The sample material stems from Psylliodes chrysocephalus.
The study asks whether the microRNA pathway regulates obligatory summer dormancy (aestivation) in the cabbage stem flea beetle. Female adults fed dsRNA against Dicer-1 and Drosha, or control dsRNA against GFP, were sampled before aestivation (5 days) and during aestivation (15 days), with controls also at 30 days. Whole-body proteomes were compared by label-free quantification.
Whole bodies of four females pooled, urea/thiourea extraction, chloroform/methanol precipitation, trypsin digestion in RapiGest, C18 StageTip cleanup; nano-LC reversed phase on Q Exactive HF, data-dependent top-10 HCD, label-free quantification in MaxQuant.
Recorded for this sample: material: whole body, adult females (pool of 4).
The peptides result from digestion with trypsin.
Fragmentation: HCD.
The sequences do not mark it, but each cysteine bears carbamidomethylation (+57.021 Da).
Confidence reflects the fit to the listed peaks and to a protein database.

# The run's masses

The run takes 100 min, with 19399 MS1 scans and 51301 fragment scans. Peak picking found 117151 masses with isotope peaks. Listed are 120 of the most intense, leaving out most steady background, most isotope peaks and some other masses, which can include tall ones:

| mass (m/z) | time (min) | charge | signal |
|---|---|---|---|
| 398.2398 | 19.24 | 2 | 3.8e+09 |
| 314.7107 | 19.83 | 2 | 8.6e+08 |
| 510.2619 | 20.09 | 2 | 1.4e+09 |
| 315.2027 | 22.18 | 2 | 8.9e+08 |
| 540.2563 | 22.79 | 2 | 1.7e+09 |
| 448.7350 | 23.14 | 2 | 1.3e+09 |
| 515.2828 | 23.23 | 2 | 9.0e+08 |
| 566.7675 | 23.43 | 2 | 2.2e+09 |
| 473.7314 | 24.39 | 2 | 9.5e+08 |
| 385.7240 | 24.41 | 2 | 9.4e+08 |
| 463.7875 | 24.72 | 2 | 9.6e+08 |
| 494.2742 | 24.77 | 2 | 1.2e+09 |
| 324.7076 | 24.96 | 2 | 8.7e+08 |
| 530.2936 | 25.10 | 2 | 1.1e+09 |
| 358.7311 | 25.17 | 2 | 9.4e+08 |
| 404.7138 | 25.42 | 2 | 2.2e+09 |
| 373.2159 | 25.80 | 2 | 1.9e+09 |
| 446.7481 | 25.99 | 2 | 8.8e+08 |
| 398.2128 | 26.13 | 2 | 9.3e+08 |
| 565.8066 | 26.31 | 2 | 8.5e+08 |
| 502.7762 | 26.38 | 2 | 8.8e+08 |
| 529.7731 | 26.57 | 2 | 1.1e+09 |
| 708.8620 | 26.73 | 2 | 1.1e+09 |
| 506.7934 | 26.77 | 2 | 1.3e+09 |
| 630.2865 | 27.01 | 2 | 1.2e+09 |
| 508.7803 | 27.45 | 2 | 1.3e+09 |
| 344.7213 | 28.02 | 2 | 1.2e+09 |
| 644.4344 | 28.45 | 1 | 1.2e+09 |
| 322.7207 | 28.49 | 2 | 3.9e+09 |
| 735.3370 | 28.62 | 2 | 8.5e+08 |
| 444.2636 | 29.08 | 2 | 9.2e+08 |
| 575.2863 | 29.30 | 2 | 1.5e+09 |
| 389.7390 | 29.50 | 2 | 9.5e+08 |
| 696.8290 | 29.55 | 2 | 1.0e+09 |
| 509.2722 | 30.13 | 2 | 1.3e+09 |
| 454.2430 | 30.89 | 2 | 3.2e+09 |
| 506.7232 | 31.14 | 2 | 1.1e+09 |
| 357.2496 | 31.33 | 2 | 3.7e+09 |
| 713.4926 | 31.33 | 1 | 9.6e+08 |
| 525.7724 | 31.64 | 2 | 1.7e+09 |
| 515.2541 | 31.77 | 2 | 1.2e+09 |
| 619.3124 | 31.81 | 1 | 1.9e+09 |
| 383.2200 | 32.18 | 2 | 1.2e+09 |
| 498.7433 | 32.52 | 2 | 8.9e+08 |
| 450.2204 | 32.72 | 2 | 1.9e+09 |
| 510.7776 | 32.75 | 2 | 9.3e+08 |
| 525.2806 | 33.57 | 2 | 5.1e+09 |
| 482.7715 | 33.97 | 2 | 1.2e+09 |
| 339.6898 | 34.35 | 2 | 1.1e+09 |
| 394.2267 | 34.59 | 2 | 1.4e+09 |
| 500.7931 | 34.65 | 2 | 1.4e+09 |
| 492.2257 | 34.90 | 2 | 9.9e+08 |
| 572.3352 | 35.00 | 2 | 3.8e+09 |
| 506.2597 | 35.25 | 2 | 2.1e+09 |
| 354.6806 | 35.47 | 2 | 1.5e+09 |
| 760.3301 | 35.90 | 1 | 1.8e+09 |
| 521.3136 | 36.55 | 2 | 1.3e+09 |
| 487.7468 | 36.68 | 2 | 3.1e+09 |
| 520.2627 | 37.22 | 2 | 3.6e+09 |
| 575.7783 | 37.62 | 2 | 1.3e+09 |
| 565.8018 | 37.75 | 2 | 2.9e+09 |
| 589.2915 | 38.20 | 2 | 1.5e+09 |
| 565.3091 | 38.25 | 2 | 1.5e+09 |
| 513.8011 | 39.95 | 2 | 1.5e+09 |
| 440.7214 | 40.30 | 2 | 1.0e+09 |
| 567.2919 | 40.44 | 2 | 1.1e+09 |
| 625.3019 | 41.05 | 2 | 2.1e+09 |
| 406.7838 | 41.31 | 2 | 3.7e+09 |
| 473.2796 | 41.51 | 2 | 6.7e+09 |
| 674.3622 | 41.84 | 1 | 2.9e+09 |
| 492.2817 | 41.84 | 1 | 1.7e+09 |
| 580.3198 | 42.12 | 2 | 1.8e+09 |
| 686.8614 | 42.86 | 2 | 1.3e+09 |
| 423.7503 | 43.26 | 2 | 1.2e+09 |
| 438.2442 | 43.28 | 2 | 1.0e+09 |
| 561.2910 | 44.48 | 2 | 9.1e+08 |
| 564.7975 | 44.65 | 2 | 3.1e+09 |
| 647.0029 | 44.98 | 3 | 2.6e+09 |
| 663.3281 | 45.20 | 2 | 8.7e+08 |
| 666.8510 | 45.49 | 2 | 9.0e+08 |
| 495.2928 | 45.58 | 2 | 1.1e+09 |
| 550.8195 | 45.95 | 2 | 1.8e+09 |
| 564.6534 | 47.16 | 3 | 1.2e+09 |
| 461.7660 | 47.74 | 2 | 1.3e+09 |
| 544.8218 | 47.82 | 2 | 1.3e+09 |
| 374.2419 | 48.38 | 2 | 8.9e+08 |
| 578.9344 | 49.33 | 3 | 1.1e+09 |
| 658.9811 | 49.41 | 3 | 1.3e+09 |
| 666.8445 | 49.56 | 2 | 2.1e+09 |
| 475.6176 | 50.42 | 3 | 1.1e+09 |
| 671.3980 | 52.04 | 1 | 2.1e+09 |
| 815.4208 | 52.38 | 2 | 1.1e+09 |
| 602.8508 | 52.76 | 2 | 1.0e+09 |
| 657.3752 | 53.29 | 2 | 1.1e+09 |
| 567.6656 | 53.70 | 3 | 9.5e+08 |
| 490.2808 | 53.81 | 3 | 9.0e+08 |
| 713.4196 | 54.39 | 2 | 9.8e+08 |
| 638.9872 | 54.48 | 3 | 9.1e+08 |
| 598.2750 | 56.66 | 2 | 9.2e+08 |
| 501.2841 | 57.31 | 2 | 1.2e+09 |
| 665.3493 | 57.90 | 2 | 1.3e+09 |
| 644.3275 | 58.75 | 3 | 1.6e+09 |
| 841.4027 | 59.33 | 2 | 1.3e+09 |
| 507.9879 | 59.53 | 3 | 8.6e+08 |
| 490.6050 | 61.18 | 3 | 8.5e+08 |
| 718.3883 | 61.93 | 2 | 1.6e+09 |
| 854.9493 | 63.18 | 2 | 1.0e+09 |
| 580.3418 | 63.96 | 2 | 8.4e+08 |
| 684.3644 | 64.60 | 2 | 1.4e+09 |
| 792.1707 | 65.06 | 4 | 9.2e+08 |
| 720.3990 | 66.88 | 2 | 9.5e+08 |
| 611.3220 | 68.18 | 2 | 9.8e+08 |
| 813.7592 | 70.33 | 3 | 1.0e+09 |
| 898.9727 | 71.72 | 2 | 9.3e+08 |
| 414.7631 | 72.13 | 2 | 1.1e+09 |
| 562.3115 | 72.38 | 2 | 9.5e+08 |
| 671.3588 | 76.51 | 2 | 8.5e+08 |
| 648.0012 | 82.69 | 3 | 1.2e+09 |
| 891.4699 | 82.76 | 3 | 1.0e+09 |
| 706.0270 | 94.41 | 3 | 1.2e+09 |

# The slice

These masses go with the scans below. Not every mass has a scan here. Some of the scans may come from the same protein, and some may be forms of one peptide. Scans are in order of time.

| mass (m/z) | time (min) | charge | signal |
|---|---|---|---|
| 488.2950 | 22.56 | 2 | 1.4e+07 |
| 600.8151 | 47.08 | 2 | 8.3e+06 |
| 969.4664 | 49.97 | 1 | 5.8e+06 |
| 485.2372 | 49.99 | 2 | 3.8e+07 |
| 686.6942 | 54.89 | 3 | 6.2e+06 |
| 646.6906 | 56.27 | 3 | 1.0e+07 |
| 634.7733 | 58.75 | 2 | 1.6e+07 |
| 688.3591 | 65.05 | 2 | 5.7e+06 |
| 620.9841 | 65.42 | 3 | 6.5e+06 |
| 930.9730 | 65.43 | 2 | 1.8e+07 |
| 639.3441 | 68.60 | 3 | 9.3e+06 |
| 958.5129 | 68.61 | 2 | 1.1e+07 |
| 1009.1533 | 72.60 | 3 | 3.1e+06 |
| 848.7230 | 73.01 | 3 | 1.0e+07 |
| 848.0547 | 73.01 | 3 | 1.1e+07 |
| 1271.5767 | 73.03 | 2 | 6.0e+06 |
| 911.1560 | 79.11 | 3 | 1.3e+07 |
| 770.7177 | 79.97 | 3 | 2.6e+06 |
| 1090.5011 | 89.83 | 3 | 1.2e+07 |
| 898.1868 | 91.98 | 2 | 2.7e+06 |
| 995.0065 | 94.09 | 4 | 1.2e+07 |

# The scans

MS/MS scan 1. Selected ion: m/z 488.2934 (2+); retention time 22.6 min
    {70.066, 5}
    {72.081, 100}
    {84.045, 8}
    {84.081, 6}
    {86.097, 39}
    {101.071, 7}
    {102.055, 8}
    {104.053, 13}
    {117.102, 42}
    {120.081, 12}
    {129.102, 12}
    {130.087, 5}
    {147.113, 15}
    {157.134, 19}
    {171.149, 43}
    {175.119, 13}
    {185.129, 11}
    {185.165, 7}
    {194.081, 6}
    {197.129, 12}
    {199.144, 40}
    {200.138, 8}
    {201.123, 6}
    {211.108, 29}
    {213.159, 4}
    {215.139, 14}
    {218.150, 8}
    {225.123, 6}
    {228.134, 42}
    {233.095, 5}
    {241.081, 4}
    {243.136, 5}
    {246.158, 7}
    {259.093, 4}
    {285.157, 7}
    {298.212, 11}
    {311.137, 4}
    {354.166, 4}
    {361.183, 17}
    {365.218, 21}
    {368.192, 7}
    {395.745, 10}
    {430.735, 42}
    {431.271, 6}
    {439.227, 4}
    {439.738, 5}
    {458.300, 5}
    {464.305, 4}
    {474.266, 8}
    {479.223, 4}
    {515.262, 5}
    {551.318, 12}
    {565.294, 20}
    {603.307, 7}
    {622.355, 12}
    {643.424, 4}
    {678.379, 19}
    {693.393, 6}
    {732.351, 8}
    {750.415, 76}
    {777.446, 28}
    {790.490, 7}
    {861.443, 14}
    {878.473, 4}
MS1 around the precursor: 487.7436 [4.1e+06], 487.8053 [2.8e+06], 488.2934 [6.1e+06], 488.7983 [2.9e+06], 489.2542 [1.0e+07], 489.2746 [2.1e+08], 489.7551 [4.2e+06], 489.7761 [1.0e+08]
Suggested sequence: VVVLTTSTR
Estimated confidence: uncertain, 50%
Next best: none of these (uncertain, 50%)
Source protein: E1 ubiquitin-activating enzyme (PSYICH_LOCUS677, A0A9P0CED6), if the peptide is right
Labelled peaks: 72.081 -> V immonium, 86.097 -> L/I immonium, 171.149 -> a2, 175.119 -> y1, 199.144 -> b2, 298.212 -> b3, 565.294 -> y5, 678.379 -> y6, 777.446 -> y7
Apparently also in the isolation window: VQGAASVFAK (2+), giving 147.113 -> y1, 218.150 -> y2, 228.134 -> b2, 285.157 -> b3, 365.218 -> y3, 551.318 -> y5, 622.355 -> y6, 693.393 -> y7, 750.415 -> y8, 878.473 -> y9

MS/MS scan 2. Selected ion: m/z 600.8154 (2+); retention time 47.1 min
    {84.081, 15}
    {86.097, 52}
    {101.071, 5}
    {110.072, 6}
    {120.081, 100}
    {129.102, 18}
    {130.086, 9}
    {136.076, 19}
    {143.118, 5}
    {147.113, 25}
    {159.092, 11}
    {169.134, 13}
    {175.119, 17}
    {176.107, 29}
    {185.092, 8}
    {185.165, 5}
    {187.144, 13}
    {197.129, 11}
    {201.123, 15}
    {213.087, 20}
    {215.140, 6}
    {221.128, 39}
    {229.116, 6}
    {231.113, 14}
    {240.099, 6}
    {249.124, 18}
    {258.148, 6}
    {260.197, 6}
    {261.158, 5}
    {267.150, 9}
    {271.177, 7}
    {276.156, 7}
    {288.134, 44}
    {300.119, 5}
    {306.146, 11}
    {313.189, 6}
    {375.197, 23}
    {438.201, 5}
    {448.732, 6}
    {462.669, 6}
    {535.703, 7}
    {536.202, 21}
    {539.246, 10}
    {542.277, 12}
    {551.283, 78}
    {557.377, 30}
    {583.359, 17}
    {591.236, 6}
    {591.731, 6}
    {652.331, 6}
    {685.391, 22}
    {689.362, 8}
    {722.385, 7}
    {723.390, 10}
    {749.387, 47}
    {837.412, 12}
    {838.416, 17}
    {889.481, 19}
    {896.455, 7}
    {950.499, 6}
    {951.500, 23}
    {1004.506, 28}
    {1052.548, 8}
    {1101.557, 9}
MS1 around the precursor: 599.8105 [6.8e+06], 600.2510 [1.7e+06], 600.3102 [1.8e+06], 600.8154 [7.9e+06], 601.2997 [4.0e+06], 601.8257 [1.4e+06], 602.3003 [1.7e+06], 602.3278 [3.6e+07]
Suggested sequence: VPDSINWLEK
Estimated confidence: secure, 99%
Source protein: Uncharacterized protein (PSYICH_LOCUS10456, A0A9P0D481)
Labelled peaks: 84.081 -> K-NH3 immonium, 86.097 -> L/I immonium, 129.102 -> y1-H2O, 130.086 -> y1-NH3, 147.113 -> y1, 159.092 -> W immonium, 169.134 -> a2, 197.129 -> b2, 258.148 -> y2-H2O, 276.156 -> y2, 300.119 -> int(PDS), 542.277 -> y9-H2O^2, 551.283 -> y9^2, 689.362 -> y5, 889.481 -> y7, 1004.506 -> y8, 1101.557 -> y9
Apparently also in the isolation window: GTFFPLTGM[+15.9949]SK (2+), giving 306.146 -> b3, 438.201 -> y4, 539.246 -> y5, 652.331 -> y6, 749.387 -> y7, 896.455 -> y8

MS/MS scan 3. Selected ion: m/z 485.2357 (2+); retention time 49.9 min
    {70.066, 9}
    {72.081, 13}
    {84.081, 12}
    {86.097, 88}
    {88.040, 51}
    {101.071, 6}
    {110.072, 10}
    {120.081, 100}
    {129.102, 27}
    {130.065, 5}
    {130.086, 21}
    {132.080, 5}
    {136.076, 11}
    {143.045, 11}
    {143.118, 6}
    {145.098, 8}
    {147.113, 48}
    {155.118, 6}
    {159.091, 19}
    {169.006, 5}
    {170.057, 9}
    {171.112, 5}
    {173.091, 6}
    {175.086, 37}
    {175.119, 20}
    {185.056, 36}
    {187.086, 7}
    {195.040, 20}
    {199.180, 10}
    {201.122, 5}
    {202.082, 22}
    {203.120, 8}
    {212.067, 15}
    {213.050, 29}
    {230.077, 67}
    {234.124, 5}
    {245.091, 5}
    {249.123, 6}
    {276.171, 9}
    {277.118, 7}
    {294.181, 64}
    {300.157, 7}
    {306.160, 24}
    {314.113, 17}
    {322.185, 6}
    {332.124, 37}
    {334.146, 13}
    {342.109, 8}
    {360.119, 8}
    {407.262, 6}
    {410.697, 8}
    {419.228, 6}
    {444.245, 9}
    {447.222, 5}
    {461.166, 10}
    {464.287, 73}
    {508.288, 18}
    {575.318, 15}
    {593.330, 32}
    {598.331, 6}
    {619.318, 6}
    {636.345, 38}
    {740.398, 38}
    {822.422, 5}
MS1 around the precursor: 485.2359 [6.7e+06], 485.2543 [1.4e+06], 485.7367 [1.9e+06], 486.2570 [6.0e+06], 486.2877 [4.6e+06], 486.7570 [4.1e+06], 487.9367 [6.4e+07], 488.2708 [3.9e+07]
Suggested sequence: DNFEGLFK
Estimated confidence: secure, 99%
Source protein: E1 ubiquitin-activating enzyme (PSYICH_LOCUS677, A0A9P0CED6)
Labelled peaks: 84.081 -> K-NH3 immonium, 86.097 -> L/I immonium, 88.040 -> a1, 120.081 -> F immonium, 129.102 -> y1-H2O, 130.086 -> y1-NH3, 143.118 -> int(GL-CO), 147.113 -> y1, 171.112 -> int(GL), 202.082 -> a2, 212.067 -> b2-H2O, 213.050 -> b2-NH3, 230.077 -> b2, 249.123 -> int(FE-CO), 276.171 -> y2-H2O, 277.118 -> int(FE), 294.181 -> y2, 300.157 -> int(EGL), 360.119 -> b3-NH3, 407.262 -> y3, 447.222 -> int(FEGL), 464.287 -> y4, 575.318 -> y5-H2O, 593.330 -> y5, 740.398 -> y6

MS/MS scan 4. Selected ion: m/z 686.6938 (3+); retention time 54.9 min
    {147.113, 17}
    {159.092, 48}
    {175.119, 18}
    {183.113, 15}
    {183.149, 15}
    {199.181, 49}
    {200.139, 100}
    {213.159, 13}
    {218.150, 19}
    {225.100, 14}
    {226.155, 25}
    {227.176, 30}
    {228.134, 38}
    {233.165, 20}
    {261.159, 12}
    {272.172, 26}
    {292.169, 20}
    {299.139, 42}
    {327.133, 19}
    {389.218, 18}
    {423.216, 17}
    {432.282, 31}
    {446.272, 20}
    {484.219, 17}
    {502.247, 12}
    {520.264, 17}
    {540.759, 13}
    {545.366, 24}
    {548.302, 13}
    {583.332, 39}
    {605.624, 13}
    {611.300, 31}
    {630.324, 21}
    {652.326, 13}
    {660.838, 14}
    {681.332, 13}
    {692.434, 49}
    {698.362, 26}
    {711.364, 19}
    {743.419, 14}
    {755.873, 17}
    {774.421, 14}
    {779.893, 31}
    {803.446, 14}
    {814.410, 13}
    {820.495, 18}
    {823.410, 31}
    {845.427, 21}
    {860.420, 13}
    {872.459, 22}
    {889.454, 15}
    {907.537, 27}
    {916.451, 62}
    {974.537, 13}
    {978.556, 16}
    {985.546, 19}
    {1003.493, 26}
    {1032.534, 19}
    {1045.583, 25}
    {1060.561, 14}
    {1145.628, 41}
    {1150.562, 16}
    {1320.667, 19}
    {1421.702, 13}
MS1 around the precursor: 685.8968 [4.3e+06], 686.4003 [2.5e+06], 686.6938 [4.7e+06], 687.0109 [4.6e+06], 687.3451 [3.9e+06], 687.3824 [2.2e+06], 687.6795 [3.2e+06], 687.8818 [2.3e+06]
Suggested sequence: LPKPWNNDDASQFITLAK
Estimated confidence: secure, 99%
Source protein: E1 ubiquitin-activating enzyme (PSYICH_LOCUS677, A0A9P0CED6)
Labelled peaks: 147.113 -> y1, 159.092 -> W immonium, 183.149 -> a2, 200.139 -> y2-H2O, 218.150 -> y2, 432.282 -> y4, 540.759 -> b9^2, 545.366 -> y5, 692.434 -> y6, 820.495 -> y7, 860.420 -> y15^2, 978.556 -> y9

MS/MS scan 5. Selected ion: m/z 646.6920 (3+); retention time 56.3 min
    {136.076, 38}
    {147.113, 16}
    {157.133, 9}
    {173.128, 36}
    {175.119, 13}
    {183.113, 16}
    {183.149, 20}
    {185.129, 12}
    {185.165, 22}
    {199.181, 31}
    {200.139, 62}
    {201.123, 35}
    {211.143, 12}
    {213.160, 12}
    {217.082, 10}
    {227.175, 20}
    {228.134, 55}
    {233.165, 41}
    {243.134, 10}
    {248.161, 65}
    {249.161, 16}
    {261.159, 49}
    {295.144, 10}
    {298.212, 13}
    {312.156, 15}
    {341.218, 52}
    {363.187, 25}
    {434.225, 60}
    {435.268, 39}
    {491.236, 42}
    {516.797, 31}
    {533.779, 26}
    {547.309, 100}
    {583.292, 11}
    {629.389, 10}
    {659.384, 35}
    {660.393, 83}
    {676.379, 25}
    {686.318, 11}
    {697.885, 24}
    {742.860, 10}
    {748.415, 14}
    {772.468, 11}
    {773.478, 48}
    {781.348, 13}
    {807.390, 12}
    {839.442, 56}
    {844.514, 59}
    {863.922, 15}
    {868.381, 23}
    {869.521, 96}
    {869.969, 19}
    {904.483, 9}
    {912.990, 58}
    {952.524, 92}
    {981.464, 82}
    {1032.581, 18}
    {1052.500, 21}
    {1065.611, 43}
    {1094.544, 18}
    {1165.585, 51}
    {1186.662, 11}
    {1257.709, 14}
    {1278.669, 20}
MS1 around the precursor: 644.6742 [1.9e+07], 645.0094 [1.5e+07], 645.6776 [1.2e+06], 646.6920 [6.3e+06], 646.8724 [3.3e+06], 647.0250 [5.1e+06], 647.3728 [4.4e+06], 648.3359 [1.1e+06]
Suggested sequence: ISEITHANDIALIIADTK
Estimated confidence: secure, 99%
Source protein: E1 ubiquitin-activating enzyme (PSYICH_LOCUS677, A0A9P0CED6)
Labelled peaks: 147.113 -> y1, 157.133 -> int(IA-CO), 173.128 -> a2, 183.113 -> b2-H2O, 185.129 -> int(IA), 199.181 -> int(LI-CO), 201.123 -> b2, 217.082 -> int(SE), 227.175 -> int(LI), 243.134 -> int(EI), 248.161 -> y2, 298.212 -> int(IAL), 312.156 -> b3-H2O, 363.187 -> y3, 434.225 -> y4, 491.236 -> b9^2, 547.309 -> y5, 583.292 -> b11^2, 660.393 -> y6, 697.885 -> y13^2, 748.415 -> y14^2, 773.478 -> y7, 844.514 -> y8, 904.483 -> y17-NH3^2, 912.990 -> y17^2, 981.464 -> b9, 1094.544 -> b10, 1165.585 -> b11, 1186.662 -> y11, 1257.709 -> y12, 1278.669 -> b12

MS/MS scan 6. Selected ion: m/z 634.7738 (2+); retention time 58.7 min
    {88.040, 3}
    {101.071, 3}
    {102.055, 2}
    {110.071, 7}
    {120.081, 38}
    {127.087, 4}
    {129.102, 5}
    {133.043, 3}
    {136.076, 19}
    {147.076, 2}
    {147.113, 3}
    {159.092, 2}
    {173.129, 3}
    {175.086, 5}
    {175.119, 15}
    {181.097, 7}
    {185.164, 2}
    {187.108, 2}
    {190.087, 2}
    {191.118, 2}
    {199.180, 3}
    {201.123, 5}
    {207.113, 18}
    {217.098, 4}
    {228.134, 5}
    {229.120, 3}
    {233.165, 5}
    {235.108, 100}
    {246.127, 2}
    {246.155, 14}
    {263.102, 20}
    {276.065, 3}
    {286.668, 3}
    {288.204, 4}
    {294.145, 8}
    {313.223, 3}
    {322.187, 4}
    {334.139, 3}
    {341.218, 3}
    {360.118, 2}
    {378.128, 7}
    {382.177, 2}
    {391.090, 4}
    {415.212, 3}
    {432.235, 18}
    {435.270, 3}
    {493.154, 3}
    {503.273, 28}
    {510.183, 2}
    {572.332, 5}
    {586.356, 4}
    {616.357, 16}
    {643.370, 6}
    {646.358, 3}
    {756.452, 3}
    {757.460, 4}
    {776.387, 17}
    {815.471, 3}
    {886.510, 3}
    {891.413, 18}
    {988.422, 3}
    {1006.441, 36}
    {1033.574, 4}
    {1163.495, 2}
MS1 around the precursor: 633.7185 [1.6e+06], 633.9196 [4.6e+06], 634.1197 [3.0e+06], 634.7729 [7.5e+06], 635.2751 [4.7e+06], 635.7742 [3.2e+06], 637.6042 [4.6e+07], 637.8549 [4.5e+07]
Suggested sequence: DFDDCLAWAR
Estimated confidence: secure, 99%
Source protein: E1 ubiquitin-activating enzyme (PSYICH_LOCUS677, A0A9P0CED6)
Labelled peaks: 88.040 -> a1, 120.081 -> F immonium, 133.043 -> C(cam) immonium, 159.092 -> W immonium, 175.119 -> y1, 235.108 -> a2, 246.155 -> y2, 263.102 -> b2, 276.065 -> int(DC), 360.118 -> b3-H2O, 378.128 -> b3, 391.090 -> int(DDC), 415.212 -> y3-NH3, 432.235 -> y3, 493.154 -> b4, 503.273 -> y4, 616.357 -> y5, 776.387 -> y6, 891.413 -> y7, 988.422 -> y8-H2O, 1006.441 -> y8

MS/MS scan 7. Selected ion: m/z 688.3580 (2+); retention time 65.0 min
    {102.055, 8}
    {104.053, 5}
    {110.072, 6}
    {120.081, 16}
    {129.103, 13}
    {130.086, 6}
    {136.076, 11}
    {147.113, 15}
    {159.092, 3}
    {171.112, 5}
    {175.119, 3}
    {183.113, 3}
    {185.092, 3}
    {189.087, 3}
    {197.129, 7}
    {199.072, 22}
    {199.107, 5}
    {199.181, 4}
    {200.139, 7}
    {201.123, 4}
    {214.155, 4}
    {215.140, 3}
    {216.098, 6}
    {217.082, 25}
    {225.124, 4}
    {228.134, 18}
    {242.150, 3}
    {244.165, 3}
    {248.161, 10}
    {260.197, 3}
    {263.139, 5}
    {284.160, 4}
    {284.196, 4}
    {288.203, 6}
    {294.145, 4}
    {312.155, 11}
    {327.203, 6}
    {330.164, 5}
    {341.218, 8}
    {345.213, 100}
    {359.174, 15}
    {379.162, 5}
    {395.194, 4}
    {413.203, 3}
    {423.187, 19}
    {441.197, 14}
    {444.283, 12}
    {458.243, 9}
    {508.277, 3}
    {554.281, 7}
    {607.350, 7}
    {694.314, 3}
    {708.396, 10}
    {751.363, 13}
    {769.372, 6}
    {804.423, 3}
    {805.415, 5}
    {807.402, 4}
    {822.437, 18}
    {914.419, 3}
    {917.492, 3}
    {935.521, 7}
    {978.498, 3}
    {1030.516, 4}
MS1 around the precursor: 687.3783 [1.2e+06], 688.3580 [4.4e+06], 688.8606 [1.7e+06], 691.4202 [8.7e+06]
Suggested sequence: [-17.0265]-QLSELNTYVPTK
Estimated confidence: secure, 99%
Source protein: E1 ubiquitin-activating enzyme (PSYICH_LOCUS677, A0A9P0CED6)
Labelled peaks: 102.055 -> E immonium, 129.103 -> y1-H2O, 130.086 -> y1-NH3, 136.076 -> Y immonium, 147.113 -> y1, 171.112 -> int(PT-CO), 183.113 -> int(LS-H2O), 189.087 -> int(SE-CO), 197.129 -> a2, 199.072 -> int(SE-H2O), 199.107 -> int(PT), 200.139 -> int(LN-CO), 201.123 -> int(LS), 216.098 -> int(NT), 217.082 -> int(SE), 225.124 -> b2, 228.134 -> int(LN), 248.161 -> y2, 263.139 -> int(YV), 284.160 -> a3, 294.145 -> b3-H2O, 312.155 -> b3, 327.203 -> y3-H2O, 330.164 -> int(LSE), 345.213 -> y3, 379.162 -> int(NTY), 413.203 -> a4, 423.187 -> b4-H2O, 441.197 -> b4, 444.283 -> y4, 554.281 -> b5, 607.350 -> y5, 708.396 -> y6, 751.363 -> b7-H2O, 769.372 -> b7, 804.423 -> y7-H2O, 805.415 -> y7-NH3, 822.437 -> y7, 914.419 -> b8-H2O, 935.521 -> y8

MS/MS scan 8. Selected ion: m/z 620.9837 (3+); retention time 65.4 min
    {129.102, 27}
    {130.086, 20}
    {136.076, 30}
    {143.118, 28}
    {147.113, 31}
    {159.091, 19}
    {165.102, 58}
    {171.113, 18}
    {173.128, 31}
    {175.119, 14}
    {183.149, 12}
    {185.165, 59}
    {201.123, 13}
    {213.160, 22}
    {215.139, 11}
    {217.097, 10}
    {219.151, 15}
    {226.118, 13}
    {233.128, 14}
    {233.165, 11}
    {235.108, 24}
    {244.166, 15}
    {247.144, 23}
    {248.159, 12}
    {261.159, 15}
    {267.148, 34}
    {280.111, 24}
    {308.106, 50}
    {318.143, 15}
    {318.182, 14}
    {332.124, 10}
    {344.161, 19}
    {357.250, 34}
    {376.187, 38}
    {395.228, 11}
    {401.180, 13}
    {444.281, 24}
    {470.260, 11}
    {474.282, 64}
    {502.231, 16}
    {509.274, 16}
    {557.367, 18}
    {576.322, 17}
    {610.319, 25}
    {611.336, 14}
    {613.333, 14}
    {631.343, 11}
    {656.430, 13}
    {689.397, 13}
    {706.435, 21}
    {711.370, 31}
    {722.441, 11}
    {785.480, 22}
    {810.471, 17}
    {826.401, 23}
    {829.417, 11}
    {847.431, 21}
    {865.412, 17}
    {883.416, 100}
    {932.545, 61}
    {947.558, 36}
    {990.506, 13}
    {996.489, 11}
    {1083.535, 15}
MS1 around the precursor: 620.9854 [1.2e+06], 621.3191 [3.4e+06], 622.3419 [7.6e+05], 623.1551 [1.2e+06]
Suggested sequence: VLGPYTFSIGDTTNFTK
Estimated confidence: secure, 99%
Source protein: E1 ubiquitin-activating enzyme (PSYICH_LOCUS677, A0A9P0CED6)
Labelled peaks: 129.102 -> y1-H2O, 130.086 -> y1-NH3, 136.076 -> Y immonium, 147.113 -> y1, 185.165 -> a2, 213.160 -> b2, 248.159 -> y2, 318.143 -> int(GPY), 395.228 -> y3, 509.274 -> y4, 610.319 -> y5, 613.333 -> b6-H2O, 631.343 -> b6, 711.370 -> y6, 826.401 -> y7, 847.431 -> b8-H2O, 865.412 -> y8-H2O, 883.416 -> y8, 996.489 -> y9, 1083.535 -> y10

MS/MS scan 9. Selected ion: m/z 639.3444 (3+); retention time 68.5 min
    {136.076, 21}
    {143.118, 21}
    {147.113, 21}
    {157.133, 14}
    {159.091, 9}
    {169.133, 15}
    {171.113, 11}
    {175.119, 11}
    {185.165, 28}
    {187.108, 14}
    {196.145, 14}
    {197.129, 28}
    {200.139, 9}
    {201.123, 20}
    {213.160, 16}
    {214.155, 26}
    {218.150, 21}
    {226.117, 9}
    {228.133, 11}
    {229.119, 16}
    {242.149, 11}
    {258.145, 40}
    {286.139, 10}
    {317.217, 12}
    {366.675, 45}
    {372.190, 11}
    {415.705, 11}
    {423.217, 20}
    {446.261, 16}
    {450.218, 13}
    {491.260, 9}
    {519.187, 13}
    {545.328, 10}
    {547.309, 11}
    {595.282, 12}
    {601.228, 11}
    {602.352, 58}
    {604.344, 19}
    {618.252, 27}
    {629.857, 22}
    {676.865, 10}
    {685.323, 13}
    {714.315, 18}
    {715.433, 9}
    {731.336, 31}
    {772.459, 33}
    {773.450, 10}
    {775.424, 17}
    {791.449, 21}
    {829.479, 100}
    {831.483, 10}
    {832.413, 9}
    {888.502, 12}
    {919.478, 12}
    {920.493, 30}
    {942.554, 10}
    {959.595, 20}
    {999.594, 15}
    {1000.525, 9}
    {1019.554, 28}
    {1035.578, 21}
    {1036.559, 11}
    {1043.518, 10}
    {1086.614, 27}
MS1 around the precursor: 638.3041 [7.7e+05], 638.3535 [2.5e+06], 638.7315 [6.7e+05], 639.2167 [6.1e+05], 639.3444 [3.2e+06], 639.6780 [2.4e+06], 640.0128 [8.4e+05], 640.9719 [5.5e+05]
Suggested sequence: MANSDVLVSGLGGLGVEVAK
Estimated confidence: secure, 99%
Source protein: E1 ubiquitin-activating enzyme (PSYICH_LOCUS677, A0A9P0CED6)
Labelled peaks: 147.113 -> y1, 200.139 -> y2-H2O, 201.123 -> y2-NH3, 218.150 -> y2, 228.133 -> int(GLG), 258.145 -> int(SGL), 286.139 -> int(GVE), 317.217 -> y3, 446.261 -> y4, 519.187 -> b5, 545.328 -> y5, 601.228 -> b6-NH3, 602.352 -> y6, 618.252 -> b6, 714.315 -> b7-NH3, 715.433 -> y7, 731.336 -> b7, 772.459 -> y8, 791.449 -> y17-H2O^2, 829.479 -> y9, 942.554 -> y10, 999.594 -> y11, 1086.614 -> y12
Apparently also in the isolation window: QIFLDIASELK (2+), giving 242.149 -> b2, 547.309 -> y5, 775.424 -> y7, 888.502 -> y8, 1035.578 -> y9

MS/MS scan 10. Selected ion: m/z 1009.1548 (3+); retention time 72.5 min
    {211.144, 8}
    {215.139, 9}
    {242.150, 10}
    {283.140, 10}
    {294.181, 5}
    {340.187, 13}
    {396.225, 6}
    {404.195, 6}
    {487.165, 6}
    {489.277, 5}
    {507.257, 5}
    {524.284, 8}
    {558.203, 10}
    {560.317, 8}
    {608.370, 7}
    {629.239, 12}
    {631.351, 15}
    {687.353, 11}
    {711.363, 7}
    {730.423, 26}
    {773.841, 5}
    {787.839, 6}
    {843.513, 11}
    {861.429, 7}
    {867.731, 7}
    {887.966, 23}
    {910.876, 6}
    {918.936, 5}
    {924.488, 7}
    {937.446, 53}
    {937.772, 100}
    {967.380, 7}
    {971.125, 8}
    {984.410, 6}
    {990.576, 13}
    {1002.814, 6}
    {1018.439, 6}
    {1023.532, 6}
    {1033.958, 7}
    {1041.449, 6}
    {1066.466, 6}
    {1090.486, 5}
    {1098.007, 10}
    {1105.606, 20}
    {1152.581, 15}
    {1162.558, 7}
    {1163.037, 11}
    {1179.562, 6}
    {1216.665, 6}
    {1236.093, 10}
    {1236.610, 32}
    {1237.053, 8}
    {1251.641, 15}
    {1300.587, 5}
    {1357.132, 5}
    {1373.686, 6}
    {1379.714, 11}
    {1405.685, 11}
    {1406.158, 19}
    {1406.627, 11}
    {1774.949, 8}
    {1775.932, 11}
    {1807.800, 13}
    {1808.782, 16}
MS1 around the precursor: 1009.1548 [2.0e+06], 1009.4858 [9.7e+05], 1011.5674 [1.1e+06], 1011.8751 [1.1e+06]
Suggested sequence: LTPLEFEKDDDSNFHMDFIVAASNLR selected as M+1
Estimated confidence: secure, 99%
Source protein: E1 ubiquitin-activating enzyme (PSYICH_LOCUS677, A0A9P0CED6)
Labelled peaks: 215.139 -> b2, 242.150 -> int(VAA), 294.181 -> b3-H2O, 340.187 -> int(PLE), 489.277 -> y4, 560.317 -> y5, 631.351 -> y6, 687.353 -> y12^2, 730.423 -> y7, 843.513 -> y8, 861.429 -> y15^2, 918.936 -> y16^2, 937.446 -> y24^3, 937.772 -> y24^3 iso1, 971.125 -> y25^3, 990.576 -> y9, 1002.814 -> p-H2O^3, 1033.958 -> y18^2, 1098.007 -> y19^2, 1105.606 -> y10, 1236.093 -> y21^2, 1300.587 -> y22^2, 1357.132 -> y23^2, 1373.686 -> y12, 1405.685 -> y24^2

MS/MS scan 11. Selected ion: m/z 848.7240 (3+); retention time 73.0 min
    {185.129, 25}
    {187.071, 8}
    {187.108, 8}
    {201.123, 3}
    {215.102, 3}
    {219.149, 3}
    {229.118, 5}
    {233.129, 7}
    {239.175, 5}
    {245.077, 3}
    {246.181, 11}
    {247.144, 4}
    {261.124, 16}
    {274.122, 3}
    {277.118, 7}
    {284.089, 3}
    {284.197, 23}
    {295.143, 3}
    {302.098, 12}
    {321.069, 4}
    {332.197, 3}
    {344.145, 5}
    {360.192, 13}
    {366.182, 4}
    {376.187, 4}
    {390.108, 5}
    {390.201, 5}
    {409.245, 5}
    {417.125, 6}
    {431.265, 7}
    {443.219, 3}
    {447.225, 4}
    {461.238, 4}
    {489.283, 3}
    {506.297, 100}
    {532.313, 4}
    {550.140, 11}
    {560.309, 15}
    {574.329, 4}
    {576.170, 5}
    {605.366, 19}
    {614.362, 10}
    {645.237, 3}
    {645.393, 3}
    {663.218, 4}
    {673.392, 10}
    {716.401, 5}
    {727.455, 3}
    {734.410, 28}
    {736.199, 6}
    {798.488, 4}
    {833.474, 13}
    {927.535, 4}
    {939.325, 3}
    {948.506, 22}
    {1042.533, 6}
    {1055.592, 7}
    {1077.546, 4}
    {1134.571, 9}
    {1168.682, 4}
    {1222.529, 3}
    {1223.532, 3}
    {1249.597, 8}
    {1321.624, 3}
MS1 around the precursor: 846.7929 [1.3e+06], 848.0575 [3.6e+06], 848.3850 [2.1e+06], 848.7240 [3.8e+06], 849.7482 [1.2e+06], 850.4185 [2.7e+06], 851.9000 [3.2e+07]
Suggested sequence: ALVFELCCNDADGEDVEVPYVK selected as M+2
Estimated confidence: secure, 99%
Source protein: E1 ubiquitin-activating enzyme (PSYICH_LOCUS677, A0A9P0CED6)
Labelled peaks: 185.129 -> b2, 187.071 -> int(DA), 187.108 -> int(DV-CO), 201.123 -> int(VE-CO), 215.102 -> int(DV), 219.149 -> int(VF-CO), 229.118 -> int(VE), 233.129 -> int(PY-CO), 245.077 -> int(ED), 246.181 -> y2, 247.144 -> int(VF), 261.124 -> int(PY), 274.122 -> int(LC), 277.118 -> int(FE), 284.197 -> b3, 302.098 -> int(DAD), 321.069 -> int(CC), 344.145 -> int(EDV), 360.192 -> int(VPY), 376.187 -> int(VFE), 390.108 -> int(CND), 390.201 -> int(FEL), 409.245 -> y3, 417.125 -> int(DGED), 431.265 -> b4, 506.297 -> y4, 532.313 -> a5, 550.140 -> int(CCND), 560.309 -> b5, 605.366 -> y5, 645.393 -> a6, 673.392 -> b6, 716.401 -> y6-H2O, 734.410 -> y6, 833.474 -> y7, 948.506 -> y8, 1077.546 -> y9, 1134.571 -> y10, 1222.529 -> b10, 1223.532 -> b10 iso1, 1249.597 -> y11

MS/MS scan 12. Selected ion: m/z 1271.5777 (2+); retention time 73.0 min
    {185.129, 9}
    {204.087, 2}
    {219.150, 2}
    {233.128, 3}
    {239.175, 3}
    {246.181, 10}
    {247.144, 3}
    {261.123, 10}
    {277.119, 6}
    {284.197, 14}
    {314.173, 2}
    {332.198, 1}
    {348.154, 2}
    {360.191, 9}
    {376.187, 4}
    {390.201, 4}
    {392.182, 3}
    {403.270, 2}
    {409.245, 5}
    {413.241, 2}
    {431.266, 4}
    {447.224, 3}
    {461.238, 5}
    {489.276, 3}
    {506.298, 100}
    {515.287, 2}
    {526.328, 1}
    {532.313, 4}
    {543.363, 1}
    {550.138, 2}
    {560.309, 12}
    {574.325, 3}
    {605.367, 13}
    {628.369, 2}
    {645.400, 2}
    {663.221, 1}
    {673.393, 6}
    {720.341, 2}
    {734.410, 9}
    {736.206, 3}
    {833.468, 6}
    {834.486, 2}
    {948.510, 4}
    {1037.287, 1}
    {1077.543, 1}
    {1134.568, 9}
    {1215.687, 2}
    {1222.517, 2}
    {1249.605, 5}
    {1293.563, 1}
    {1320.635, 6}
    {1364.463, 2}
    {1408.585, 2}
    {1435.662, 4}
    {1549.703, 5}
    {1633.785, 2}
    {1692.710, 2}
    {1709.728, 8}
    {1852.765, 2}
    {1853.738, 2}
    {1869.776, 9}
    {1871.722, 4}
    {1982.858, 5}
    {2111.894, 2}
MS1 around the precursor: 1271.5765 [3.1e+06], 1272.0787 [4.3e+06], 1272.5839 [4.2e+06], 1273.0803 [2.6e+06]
Suggested sequence: ALVFELCCNDADGEDVEVPYVK
Estimated confidence: secure, 99%
Source protein: E1 ubiquitin-activating enzyme (PSYICH_LOCUS677, A0A9P0CED6)
Labelled peaks: 185.129 -> b2, 219.150 -> int(VF-CO), 233.128 -> int(PY-CO), 246.181 -> y2, 247.144 -> int(VF), 261.123 -> int(PY), 277.119 -> int(FE), 284.197 -> b3, 360.191 -> int(VPY), 376.187 -> int(VFE), 390.201 -> int(FEL), 403.270 -> a4, 409.245 -> y3, 431.266 -> b4, 489.276 -> y4-NH3, 506.298 -> y4, 532.313 -> a5, 550.138 -> int(CCND), 560.309 -> b5, 605.367 -> y5, 645.400 -> a6, 673.393 -> b6, 734.410 -> y6, 948.510 -> y8, 1077.543 -> y9, 1134.568 -> y10, 1222.517 -> b10, 1249.605 -> y11, 1293.563 -> b11, 1320.635 -> y12, 1408.585 -> b12, 1435.662 -> y13, 1549.703 -> y14, 1692.710 -> y15-NH3, 1709.728 -> y15, 1869.776 -> y16, 1982.858 -> y17, 2111.894 -> y18

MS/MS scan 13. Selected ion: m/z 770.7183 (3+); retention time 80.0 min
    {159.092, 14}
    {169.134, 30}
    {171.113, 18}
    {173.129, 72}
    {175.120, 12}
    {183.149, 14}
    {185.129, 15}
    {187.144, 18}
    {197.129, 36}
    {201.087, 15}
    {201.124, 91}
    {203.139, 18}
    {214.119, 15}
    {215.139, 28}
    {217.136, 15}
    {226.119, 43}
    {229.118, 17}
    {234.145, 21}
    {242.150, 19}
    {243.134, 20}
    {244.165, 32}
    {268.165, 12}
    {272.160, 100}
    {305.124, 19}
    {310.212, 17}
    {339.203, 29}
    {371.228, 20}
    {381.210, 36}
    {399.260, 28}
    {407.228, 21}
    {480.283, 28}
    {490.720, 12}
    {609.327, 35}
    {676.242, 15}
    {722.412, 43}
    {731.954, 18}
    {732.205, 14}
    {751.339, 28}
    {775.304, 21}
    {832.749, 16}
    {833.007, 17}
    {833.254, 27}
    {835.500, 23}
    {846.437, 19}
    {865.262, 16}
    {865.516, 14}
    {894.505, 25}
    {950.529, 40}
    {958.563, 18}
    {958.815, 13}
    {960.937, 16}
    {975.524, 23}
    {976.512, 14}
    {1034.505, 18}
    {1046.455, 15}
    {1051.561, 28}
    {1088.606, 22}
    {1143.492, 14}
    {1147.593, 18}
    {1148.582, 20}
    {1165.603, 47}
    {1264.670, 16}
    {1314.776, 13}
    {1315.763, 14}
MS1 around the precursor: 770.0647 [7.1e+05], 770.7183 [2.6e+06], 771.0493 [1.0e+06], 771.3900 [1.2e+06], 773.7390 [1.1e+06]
Suggested sequence: SLAVN[+0.9840]GSTDAEVNTDILEVFSK
Estimated confidence: probable, 90%
Source protein: E1 ubiquitin-activating enzyme (PSYICH_LOCUS677, A0A9P0CED6)
Labelled peaks: 171.113 -> int(AV), 173.129 -> a2, 185.129 -> int(LA), 201.087 -> int(AE), 201.124 -> b2, 214.119 -> int(VN), 215.139 -> int(LE-CO), 229.118 -> int(EV), 234.145 -> y2, 243.134 -> int(LE), 244.165 -> a3, 272.160 -> b3, 371.228 -> b4, 381.210 -> y3, 480.283 -> y4, 609.327 -> y5, 722.412 -> y6, 835.500 -> y7, 950.529 -> y8, 1046.455 -> b11, 1051.561 -> y9, 1147.593 -> y10-H2O, 1148.582 -> y10-NH3, 1165.603 -> y10, 1264.670 -> y11

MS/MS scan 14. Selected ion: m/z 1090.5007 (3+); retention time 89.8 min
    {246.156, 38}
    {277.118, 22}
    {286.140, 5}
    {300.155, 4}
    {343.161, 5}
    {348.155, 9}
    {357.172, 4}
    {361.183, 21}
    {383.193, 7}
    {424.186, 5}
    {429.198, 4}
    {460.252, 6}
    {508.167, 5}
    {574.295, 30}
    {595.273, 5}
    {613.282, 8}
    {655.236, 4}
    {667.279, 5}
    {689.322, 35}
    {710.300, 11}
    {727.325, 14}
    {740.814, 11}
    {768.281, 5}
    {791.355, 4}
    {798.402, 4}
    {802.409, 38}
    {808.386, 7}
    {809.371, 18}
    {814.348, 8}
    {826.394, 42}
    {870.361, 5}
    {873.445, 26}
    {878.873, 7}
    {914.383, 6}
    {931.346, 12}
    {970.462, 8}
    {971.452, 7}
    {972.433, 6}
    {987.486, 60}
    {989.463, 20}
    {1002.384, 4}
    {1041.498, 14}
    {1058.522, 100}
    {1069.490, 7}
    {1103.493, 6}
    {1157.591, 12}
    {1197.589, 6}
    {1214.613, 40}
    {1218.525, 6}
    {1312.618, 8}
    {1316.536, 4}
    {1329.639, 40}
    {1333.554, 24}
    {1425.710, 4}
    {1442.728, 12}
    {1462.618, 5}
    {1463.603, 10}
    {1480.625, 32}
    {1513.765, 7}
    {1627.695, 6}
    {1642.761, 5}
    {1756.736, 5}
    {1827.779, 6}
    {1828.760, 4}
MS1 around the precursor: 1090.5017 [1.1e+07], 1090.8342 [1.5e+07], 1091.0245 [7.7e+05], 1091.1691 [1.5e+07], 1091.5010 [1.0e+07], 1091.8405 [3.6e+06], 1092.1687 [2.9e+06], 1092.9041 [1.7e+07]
Suggested sequence: VGPETENVYNDDFFEALDGVANALDNVDAR
Estimated confidence: secure, 99%
Source protein: E1 ubiquitin-activating enzyme (PSYICH_LOCUS677, A0A9P0CED6)
Labelled peaks: 246.156 -> y2, 277.118 -> int(FE), 286.140 -> int(LDG), 300.155 -> int(ALD), 343.161 -> int(ENV), 348.155 -> int(FEA), 361.183 -> y3, 383.193 -> b4, 424.186 -> int(FFE), 429.198 -> int(EALD), 460.252 -> y4, 508.167 -> int(YNDD), 574.295 -> y5, 595.273 -> b6-H2O, 613.282 -> b6, 689.322 -> y6, 710.300 -> b7-NH3, 727.325 -> b7, 798.402 -> a8, 802.409 -> y7, 808.386 -> b8-H2O, 809.371 -> b8-NH3, 826.394 -> b8, 873.445 -> y8, 970.462 -> y9-NH3, 971.452 -> b9-H2O, 972.433 -> b9-NH3, 987.486 -> y9, 989.463 -> b9, 1041.498 -> y10-NH3, 1058.522 -> y10, 1103.493 -> b10, 1157.591 -> y11, 1197.589 -> y12-NH3, 1214.613 -> y12, 1218.525 -> b11, 1312.618 -> y13-NH3, 1316.536 -> b12-NH3, 1329.639 -> y13, 1333.554 -> b12, 1425.710 -> y14-NH3, 1442.728 -> y14, 1462.618 -> b13-H2O, 1463.603 -> b13-NH3, 1480.625 -> b13, 1513.765 -> y15, 1627.695 -> b14, 1756.736 -> b15, 1827.779 -> b16

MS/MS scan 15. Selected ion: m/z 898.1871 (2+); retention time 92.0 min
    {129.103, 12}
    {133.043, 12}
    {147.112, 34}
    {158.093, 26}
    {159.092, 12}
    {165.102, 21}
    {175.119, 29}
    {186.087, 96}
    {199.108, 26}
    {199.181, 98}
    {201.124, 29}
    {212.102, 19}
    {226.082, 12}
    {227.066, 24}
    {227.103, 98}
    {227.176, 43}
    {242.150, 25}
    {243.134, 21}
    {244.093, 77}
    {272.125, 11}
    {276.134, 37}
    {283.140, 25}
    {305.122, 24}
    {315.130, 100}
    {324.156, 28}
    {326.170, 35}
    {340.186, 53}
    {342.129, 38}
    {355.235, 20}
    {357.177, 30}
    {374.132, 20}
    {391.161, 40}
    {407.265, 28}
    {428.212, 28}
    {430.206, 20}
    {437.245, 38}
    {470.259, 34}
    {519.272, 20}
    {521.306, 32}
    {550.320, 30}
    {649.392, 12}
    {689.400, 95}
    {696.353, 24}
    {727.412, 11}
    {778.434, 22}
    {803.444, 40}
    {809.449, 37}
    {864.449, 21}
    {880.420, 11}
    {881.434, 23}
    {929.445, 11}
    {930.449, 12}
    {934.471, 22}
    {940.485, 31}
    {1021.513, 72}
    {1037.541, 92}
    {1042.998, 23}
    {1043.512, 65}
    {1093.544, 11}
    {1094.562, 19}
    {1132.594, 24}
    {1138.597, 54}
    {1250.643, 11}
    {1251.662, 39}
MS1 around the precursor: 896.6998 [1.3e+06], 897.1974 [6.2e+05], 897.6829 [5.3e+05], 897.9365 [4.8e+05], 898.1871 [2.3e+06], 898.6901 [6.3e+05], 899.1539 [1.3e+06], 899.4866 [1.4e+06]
Suggested sequence: no confident match

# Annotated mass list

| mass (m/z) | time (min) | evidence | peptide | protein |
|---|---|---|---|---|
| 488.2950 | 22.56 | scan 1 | VVVLTTSTR (uncertain) | E1 ubiquitin-activating enzyme (A0A9P0CED6), if the peptide is right |
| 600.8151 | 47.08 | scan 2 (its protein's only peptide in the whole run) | VPDSINWLEK | Uncharacterized protein (A0A9P0D481) (rests on one peptide) |
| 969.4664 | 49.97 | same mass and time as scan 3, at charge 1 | DNFEGLFK | E1 ubiquitin-activating enzyme (A0A9P0CED6) |
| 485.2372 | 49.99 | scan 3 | DNFEGLFK | E1 ubiquitin-activating enzyme (A0A9P0CED6) |
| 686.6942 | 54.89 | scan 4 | LPKPWNNDDASQFITLAK | E1 ubiquitin-activating enzyme (A0A9P0CED6) |
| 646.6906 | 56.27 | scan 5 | ISEITHANDIALIIADTK | E1 ubiquitin-activating enzyme (A0A9P0CED6) |
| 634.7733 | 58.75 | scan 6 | DFDDCLAWAR | E1 ubiquitin-activating enzyme (A0A9P0CED6) |
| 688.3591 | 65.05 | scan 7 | [-17.0265]-QLSELNTYVPTK | E1 ubiquitin-activating enzyme (A0A9P0CED6) |
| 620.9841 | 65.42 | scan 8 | VLGPYTFSIGDTTNFTK | E1 ubiquitin-activating enzyme (A0A9P0CED6) |
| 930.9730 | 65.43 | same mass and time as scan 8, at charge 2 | VLGPYTFSIGDTTNFTK | E1 ubiquitin-activating enzyme (A0A9P0CED6) |
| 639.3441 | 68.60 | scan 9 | MANSDVLVSGLGGLGVEVAK | E1 ubiquitin-activating enzyme (A0A9P0CED6) |
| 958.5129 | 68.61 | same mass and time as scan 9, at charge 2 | MANSDVLVSGLGGLGVEVAK | E1 ubiquitin-activating enzyme (A0A9P0CED6) |
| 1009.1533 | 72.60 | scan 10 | LTPLEFEKDDDSNFHMDFIVAASNLR selected as M+1 | E1 ubiquitin-activating enzyme (A0A9P0CED6) |
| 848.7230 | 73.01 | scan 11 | ALVFELCCNDADGEDVEVPYVK selected as M+2 | E1 ubiquitin-activating enzyme (A0A9P0CED6) |
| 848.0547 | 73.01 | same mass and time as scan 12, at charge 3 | ALVFELCCNDADGEDVEVPYVK | E1 ubiquitin-activating enzyme (A0A9P0CED6) |
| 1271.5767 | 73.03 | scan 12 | ALVFELCCNDADGEDVEVPYVK | E1 ubiquitin-activating enzyme (A0A9P0CED6) |
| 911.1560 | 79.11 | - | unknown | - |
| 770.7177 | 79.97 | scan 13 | SLAVN[+0.9840]GSTDAEVNTDILEVFSK | E1 ubiquitin-activating enzyme (A0A9P0CED6) |
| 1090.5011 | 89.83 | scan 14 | VGPETENVYNDDFFEALDGVANALDNVDAR | E1 ubiquitin-activating enzyme (A0A9P0CED6) |
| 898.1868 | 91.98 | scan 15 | unknown | - |
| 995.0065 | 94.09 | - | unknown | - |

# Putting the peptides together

- Scans 3, 4, 5, 6, 7, 8, 9, 10, 11, 12, 13 and 14: 11 peptides of E1 ubiquitin-activating enzyme (PSYICH_LOCUS677, A0A9P0CED6). These scans cover residues 63-82, 127-138, 168-185, 262-278, 339-378, 541-570, 639-646, 691-700, 833-858 and 1016-1037 of its 1041 residues. Scan 1 may belong here too.